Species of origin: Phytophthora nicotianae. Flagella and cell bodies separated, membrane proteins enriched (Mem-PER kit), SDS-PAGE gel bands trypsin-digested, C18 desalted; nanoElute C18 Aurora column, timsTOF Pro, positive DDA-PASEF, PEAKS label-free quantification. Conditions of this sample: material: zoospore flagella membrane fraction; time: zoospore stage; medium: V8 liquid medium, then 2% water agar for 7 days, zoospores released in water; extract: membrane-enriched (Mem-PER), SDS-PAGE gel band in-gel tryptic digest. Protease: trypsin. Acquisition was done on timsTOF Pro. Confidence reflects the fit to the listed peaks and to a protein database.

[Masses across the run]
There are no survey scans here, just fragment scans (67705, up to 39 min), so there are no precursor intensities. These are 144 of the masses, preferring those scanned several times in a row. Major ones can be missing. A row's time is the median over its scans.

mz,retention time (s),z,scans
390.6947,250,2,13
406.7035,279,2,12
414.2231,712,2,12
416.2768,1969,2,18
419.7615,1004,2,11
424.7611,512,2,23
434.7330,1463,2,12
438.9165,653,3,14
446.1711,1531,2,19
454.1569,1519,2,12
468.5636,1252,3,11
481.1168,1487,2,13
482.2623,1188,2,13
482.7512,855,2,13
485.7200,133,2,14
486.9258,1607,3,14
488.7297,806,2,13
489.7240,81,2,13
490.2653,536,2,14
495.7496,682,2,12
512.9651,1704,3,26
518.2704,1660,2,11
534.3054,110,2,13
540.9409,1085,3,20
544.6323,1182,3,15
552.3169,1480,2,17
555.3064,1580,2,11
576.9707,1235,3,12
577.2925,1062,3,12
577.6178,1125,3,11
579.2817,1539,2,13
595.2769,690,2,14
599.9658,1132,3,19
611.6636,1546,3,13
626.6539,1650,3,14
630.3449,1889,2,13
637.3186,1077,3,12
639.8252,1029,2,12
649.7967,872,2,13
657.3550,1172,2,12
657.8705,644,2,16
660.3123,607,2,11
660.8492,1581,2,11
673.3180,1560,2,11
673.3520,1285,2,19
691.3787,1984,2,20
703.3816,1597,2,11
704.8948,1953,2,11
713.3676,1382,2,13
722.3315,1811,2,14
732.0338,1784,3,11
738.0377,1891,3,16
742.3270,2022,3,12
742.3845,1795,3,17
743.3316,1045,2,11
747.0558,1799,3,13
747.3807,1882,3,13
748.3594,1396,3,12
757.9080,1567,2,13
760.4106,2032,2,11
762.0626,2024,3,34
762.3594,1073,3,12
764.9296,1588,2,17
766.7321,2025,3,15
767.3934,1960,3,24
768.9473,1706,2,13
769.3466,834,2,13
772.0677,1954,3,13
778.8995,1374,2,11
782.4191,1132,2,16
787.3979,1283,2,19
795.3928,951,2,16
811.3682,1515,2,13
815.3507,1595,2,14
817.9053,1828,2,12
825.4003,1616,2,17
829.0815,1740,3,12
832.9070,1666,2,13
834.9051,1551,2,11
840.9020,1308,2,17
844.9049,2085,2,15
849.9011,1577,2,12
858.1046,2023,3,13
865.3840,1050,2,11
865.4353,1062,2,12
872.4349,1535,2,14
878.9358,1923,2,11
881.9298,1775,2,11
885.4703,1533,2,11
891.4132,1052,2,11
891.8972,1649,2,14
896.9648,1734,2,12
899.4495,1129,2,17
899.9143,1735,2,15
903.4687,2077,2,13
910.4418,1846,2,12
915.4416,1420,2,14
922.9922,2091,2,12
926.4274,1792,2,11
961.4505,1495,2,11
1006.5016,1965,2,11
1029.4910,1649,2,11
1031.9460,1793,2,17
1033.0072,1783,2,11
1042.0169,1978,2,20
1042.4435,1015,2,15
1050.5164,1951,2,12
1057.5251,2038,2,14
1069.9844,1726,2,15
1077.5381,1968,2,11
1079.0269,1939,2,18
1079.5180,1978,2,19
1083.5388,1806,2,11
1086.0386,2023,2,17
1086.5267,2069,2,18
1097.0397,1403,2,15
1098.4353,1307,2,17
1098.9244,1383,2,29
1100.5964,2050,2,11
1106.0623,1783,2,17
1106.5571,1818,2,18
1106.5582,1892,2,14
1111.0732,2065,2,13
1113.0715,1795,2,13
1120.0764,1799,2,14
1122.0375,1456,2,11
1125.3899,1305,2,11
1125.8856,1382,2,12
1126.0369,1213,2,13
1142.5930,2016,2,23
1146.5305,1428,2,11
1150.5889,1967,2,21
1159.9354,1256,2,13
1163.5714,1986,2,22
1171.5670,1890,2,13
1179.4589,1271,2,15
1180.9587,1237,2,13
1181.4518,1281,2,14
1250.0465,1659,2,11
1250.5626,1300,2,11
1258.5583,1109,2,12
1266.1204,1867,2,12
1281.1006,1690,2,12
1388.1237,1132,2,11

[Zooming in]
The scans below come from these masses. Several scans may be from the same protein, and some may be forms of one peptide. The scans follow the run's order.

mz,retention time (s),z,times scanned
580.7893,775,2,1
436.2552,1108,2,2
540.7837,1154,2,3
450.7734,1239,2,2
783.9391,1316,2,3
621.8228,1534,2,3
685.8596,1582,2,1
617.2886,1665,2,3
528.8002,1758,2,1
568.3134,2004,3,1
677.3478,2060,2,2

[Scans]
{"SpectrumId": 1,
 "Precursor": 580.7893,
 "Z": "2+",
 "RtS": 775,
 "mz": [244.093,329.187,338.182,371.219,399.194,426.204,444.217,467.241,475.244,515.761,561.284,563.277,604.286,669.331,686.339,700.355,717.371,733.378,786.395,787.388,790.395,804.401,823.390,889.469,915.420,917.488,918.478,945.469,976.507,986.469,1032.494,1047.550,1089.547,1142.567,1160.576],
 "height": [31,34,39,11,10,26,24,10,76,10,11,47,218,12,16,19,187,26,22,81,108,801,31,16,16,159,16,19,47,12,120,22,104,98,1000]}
Assignments: 338.182 is y2 | 475.244 is y3 | 604.286 is y4 | 717.371 is y5 | 804.401 is y6 | 917.488 is y7 | 1032.494 is y8 | 1089.547 is y9 | 244.093 is b3 | 444.217 is b5 | 686.339 is b7 | 823.390 is b8 | 986.469 is b9 | 700.355 is y5-17 | 786.395 is y6-18 | 787.388 is y6-17 | 426.204 is b5-18 | 1160.576 is prec
Assignment: AGDISLEHYR, very high
Protein: 5-methyltetrahydropteroyltriglutamate--homocysteine S-methyltransferase (L915_05555, W2H6F3)

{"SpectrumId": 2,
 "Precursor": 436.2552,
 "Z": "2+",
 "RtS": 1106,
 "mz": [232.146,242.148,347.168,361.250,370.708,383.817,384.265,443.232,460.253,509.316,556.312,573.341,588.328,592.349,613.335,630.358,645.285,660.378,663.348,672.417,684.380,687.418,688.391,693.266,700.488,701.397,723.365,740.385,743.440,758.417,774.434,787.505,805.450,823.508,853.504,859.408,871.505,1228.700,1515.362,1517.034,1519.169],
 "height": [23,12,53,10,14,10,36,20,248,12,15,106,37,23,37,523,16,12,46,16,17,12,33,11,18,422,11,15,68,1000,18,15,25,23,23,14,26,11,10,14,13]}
Assignments: 347.168 is y3 | 460.253 is y4 | 573.341 is y5 | 630.358 is y6 | 701.397 is y7 | 758.417 is y8 | 242.148 is b3 | 556.312 is y5-17 | 613.335 is y6-17 | 370.708 is y8-18^2+ | 871.505 is prec
Assignment: LGAGLIDGR, very high
Protein: 5-methyltetrahydropteroyltriglutamate--homocysteine S-methyltransferase (L915_05555, W2H6F3)

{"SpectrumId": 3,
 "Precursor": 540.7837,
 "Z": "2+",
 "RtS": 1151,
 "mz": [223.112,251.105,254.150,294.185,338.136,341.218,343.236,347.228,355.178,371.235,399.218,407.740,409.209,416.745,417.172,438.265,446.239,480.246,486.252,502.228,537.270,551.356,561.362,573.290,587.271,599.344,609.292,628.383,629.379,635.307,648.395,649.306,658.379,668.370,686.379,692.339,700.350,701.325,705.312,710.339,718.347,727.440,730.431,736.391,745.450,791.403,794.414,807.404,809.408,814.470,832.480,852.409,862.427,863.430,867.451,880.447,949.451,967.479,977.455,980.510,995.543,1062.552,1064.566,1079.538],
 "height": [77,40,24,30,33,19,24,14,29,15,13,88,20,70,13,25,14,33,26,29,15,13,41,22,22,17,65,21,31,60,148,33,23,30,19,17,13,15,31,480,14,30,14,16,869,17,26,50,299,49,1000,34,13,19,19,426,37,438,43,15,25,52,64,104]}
Assignments: 294.185 is y2 | 409.209 is y3 | 480.246 is y4 | 609.292 is y5 | 710.339 is y6 | 809.408 is y7 | 880.447 is y8 | 967.479 is y9 | 371.235 is b4 | 791.403 is y7-18 | 254.150 is b3-18 | 343.236 is a4
Assignment: LSAVTEADFK, very high
Protein: 5-methyltetrahydropteroyltriglutamate--homocysteine S-methyltransferase (L915_05555, W2H6F3)

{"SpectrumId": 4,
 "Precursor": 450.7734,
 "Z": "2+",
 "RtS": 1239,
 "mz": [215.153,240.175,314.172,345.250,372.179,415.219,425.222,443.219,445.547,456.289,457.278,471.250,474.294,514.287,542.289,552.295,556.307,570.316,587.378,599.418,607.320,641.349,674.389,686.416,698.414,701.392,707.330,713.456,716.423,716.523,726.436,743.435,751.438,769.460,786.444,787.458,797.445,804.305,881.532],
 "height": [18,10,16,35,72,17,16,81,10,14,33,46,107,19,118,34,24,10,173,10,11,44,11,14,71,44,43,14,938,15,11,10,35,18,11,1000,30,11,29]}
Assignments: 345.250 is y3 | 474.294 is y4 | 587.378 is y5 | 716.423 is y6 | 787.458 is y7 | 314.172 is b3 | 698.414 is y6-18 | 372.179 is internal ELE | 471.250 is internal ELEV
Assignment: LAELEVVK, very high
Protein: 5-methyltetrahydropteroyltriglutamate--homocysteine S-methyltransferase (L915_05555, W2H6F3)

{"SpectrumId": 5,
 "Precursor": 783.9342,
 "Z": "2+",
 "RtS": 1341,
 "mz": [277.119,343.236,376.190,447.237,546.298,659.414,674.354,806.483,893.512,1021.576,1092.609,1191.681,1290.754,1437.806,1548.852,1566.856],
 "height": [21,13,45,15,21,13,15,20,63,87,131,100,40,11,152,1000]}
Assignments: 343.236 is y3 | 659.414 is y6 | 806.483 is y7 | 893.512 is y8 | 1021.576 is y9 | 1092.609 is y10 | 1191.681 is y11 | 1290.754 is y12 | 1437.806 is y13 | 277.119 is b2 | 376.190 is b3 | 546.298 is b5 | 674.354 is b6 | 1566.856 is prec
Assignment: EFVVAQSFTSKPVK, very high
Protein: 5-methyltetrahydropteroyltriglutamate--homocysteine S-methyltransferase (L915_05555, W2H6F3)

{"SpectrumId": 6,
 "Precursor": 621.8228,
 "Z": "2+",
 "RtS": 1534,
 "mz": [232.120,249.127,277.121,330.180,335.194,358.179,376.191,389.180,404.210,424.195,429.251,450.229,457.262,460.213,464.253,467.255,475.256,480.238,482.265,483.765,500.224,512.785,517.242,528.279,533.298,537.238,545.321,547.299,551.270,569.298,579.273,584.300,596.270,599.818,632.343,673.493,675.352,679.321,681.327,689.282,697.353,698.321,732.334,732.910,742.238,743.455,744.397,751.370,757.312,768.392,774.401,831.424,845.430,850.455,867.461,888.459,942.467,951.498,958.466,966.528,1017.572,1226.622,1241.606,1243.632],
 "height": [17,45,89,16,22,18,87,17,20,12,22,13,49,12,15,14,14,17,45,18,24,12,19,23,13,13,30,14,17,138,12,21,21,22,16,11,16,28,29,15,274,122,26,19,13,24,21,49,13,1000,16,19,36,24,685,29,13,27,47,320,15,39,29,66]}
Against scan 5, the neutral mass is about 324.22 Da lighter. Shared peaks include that scan's b2 and b3. Moved by the same mass: that scan's y6 to 335.194 (y3 here), y7 to 482.265 (y4 here), y8 to 569.298 (y5 here), y9 to 697.353 (y6 here), y10 to 768.392 (y7 here).
Assignments: 335.194 is y3 | 482.265 is y4 | 569.298 is y5 | 697.353 is y6 | 768.392 is y7 | 867.461 is y8 | 966.528 is y9 | 483.765 is y9^2+ | 277.121 is b2 | 376.191 is b3 | 475.256 is b4 | 464.253 is y4-18 | 751.370 is y7-17 | 358.179 is b3-18 | 528.279 is b5-18 | 249.127 is a2
Assignment: EFVVAQSFTSK, very high
Protein: 5-methyltetrahydropteroyltriglutamate--homocysteine S-methyltransferase (L915_05555, W2H6F3)

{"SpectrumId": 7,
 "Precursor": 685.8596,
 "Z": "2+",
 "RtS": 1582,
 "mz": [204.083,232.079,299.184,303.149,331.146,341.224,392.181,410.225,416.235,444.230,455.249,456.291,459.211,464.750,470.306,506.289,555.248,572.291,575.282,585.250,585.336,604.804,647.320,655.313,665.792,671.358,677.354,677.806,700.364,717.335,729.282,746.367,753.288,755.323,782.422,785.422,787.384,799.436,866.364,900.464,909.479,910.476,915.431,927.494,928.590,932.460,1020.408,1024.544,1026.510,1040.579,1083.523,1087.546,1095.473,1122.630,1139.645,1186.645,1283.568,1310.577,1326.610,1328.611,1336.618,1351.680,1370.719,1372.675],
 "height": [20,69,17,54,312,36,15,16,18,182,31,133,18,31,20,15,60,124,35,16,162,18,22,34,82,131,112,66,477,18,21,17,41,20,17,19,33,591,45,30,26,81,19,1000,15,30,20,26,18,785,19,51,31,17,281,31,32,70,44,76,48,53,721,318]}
Assignments: 456.291 is y4 | 585.336 is y5 | 700.364 is y6 | 799.436 is y7 | 927.494 is y8 | 1040.579 is y9 | 1139.645 is y10 | 232.079 is b2 | 331.146 is b3 | 444.230 is b4 | 572.291 is b5 | 671.358 is b6 | 915.431 is b8 | 1083.523 is b10 | 909.479 is y8-18 | 910.476 is y8-17 | 455.249 is y8-18^2+ | 1122.630 is y10-17 | 204.083 is a2 | 303.149 is a3 | 416.235 is a4 | 677.354 is prec-17^2+ | 1370.719 is prec
Assignment: C(cam)AVIQVDEPALR, very high
Protein: 5-methyltetrahydropteroyltriglutamate--homocysteine S-methyltransferase (L915_05555, W2H6F3)

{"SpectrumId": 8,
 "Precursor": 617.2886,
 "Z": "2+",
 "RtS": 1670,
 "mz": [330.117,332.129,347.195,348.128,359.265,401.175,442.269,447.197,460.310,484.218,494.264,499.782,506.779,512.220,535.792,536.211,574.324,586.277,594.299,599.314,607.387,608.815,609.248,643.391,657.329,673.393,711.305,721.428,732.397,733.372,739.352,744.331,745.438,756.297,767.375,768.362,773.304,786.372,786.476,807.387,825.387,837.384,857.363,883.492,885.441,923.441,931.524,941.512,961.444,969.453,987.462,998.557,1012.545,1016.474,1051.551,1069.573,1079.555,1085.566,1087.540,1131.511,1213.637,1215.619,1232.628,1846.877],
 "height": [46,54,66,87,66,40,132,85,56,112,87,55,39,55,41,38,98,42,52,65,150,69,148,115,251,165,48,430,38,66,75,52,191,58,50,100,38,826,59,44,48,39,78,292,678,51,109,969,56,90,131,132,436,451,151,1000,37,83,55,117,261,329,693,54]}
Assignments: 347.195 is y3 | 494.264 is y4 | 657.329 is y5 | 786.372 is y6 | 885.441 is y7 | 1016.474 is y8 | 1131.511 is y9 | 348.128 is b3 | 447.197 is b4 | 768.362 is y6-18 | 330.117 is b3-18
Assignment: TDMVEYFAEK with an M+1 precursor, very high
Protein: 5-methyltetrahydropteroyltriglutamate--homocysteine S-methyltransferase (L915_05555, W2H6F3)

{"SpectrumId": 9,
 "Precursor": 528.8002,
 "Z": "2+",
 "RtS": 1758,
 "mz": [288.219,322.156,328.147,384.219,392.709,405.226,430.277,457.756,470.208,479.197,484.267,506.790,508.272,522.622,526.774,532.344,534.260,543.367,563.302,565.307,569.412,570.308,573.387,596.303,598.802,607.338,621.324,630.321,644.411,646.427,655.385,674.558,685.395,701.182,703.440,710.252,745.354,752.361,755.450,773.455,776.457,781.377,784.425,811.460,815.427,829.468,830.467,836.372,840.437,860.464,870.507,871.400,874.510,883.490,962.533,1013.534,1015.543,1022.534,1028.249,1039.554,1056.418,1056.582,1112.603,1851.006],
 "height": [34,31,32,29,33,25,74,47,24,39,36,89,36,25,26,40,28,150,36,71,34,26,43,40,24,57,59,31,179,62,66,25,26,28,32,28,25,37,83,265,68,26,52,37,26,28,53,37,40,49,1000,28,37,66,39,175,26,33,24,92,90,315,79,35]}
Assignments: 430.277 is y4 | 543.367 is y5 | 644.411 is y6 | 773.455 is y7 | 870.507 is y8 | 755.450 is y7-18 | 1056.582 is prec
Assignment: WPETIAALR, high
Protein: 5-methyltetrahydropteroyltriglutamate--homocysteine S-methyltransferase (L915_05555, W2H6F3)

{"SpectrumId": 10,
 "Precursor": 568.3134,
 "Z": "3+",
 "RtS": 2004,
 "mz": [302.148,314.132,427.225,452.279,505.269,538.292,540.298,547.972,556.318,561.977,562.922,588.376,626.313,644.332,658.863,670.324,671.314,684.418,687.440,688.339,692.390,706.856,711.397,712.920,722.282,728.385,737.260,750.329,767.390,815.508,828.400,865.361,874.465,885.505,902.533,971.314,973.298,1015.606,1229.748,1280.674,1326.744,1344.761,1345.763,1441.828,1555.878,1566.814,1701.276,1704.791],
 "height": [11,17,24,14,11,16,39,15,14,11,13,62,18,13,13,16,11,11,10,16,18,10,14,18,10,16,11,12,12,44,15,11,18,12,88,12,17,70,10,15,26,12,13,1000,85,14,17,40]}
Assignments: 588.376 is y5 | 687.440 is y6 | 815.508 is y7 | 902.533 is y8 | 1015.606 is y9 | 1229.748 is y11 | 1344.761 is y12 | 1441.828 is y13 | 1555.878 is y14 | 688.339 is b6 | 885.505 is y8-17 | 1326.744 is y12-18 | 670.324 is b6-18 | 671.314 is b6-17 | 1345.763 is y12 isotope
Assignment: FNPDTILSQVAEIKK, high
Protein: 5-methyltetrahydropteroyltriglutamate--homocysteine S-methyltransferase (L915_05555, W2H6F3)

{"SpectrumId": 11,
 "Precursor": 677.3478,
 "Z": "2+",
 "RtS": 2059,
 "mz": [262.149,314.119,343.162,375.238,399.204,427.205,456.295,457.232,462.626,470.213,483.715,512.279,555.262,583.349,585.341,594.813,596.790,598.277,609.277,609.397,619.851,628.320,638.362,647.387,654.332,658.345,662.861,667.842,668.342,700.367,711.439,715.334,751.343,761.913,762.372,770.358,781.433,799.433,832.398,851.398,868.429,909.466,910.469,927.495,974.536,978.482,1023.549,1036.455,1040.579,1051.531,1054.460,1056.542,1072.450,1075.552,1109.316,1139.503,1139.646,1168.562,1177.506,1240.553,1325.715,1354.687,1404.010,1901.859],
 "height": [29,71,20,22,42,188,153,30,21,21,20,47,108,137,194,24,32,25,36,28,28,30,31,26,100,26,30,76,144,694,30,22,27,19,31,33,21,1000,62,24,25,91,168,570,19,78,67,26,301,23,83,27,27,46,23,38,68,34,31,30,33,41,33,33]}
Against scan 7, the neutral mass is about 17.02 Da lighter. Recurring here: scan 7's y4, y5, y6, y7, y8, y9 and y10. Moved by the same mass: scan 7's b3 to 314.119, b4 to 427.205, b5 to 555.262, b6 to 654.332.
Assignments: 456.295 is y4 | 585.341 is y5 | 700.367 is y6 | 799.433 is y7 | 927.495 is y8 | 1040.579 is y9 | 1139.646 is y10 | 314.119 is b3 | 427.205 is b4 | 555.262 is b5 | 654.332 is b6 | 910.469 is y8-17 | 1023.549 is y9-17 | 512.279 is y9-17^2+ | 751.343 is b7-18 | 668.342 is prec-18^2+ | 343.162 is internal QVD
Assignment: C(pyrocam)AVIQVDEPALR, moderate
Protein: 5-methyltetrahydropteroyltriglutamate--homocysteine S-methyltransferase (L915_05555, W2H6F3), if the peptide is right

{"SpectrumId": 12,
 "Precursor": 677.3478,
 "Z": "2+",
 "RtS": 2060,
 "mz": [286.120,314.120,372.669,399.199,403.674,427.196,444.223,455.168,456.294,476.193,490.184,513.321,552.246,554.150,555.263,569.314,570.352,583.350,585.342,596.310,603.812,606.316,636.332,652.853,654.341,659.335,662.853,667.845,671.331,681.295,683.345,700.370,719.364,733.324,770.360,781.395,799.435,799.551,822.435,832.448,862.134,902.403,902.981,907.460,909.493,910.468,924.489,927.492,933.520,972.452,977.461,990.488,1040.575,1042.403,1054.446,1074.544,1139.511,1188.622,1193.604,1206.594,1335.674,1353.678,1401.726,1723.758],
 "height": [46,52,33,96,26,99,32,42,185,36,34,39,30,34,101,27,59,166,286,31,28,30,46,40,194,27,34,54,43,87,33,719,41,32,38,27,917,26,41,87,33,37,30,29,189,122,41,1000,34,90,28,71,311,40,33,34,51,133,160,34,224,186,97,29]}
Relative to scan 7, the neutral mass is about 17.02 Da lighter. Recurring here: scan 7's y4, y5, y6, y7, y8 and y9. Moved by the same mass: that scan's b3 to 314.120, b4 to 427.196, b5 to 555.263, b6 to 654.341.
Assignments: 456.294 is y4 | 585.342 is y5 | 700.370 is y6 | 799.435 is y7 | 927.492 is y8 | 1040.575 is y9 | 314.120 is b3 | 427.196 is b4 | 555.263 is b5 | 654.341 is b6 | 683.345 is y6-17 | 909.493 is y8-18 | 910.468 is y8-17 | 636.332 is b6-18 | 977.461 is b9-18 | 286.120 is a3
Assignment: C(pyrocam)AVIQVDEPALR, moderate
Protein: 5-methyltetrahydropteroyltriglutamate--homocysteine S-methyltransferase (L915_05555, W2H6F3), if the peptide is right

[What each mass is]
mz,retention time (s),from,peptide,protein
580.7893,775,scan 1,AGDISLEHYR,5-methyltetrahydropteroyltriglutamate--homocysteine S-methyltransferase (W2H6F3)
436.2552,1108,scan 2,LGAGLIDGR,5-methyltetrahydropteroyltriglutamate--homocysteine S-methyltransferase (W2H6F3)
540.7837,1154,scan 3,LSAVTEADFK,5-methyltetrahydropteroyltriglutamate--homocysteine S-methyltransferase (W2H6F3)
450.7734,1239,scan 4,LAELEVVK,5-methyltetrahydropteroyltriglutamate--homocysteine S-methyltransferase (W2H6F3)
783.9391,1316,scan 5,EFVVAQSFTSKPVK,5-methyltetrahydropteroyltriglutamate--homocysteine S-methyltransferase (W2H6F3)
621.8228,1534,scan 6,EFVVAQSFTSK,5-methyltetrahydropteroyltriglutamate--homocysteine S-methyltransferase (W2H6F3)
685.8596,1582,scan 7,C(cam)AVIQVDEPALR,5-methyltetrahydropteroyltriglutamate--homocysteine S-methyltransferase (W2H6F3)
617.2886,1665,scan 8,TDMVEYFAEK with an M+1 precursor,5-methyltetrahydropteroyltriglutamate--homocysteine S-methyltransferase (W2H6F3)
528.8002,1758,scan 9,WPETIAALR,5-methyltetrahydropteroyltriglutamate--homocysteine S-methyltransferase (W2H6F3)
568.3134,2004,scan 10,FNPDTILSQVAEIKK,5-methyltetrahydropteroyltriglutamate--homocysteine S-methyltransferase (W2H6F3)
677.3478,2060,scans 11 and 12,C(pyrocam)AVIQVDEPALR (uncertain),"5-methyltetrahydropteroyltriglutamate--homocysteine S-methyltransferase (W2H6F3), if the peptide is right"

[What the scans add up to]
- Scans 1, 2, 3, 4, 5, 6, 7, 8, 9 and 10: 10 peptides of 5-methyltetrahydropteroyltriglutamate--homocysteine S-methyltransferase (L915_05555, W2H6F3). These scans cover residues 289-297, 302-316, 366-373, 411-420, 462-471, 501-510, 549-562, 606-617 and 746-754 of its 767 residues. Scans 11 and 12 may belong here too.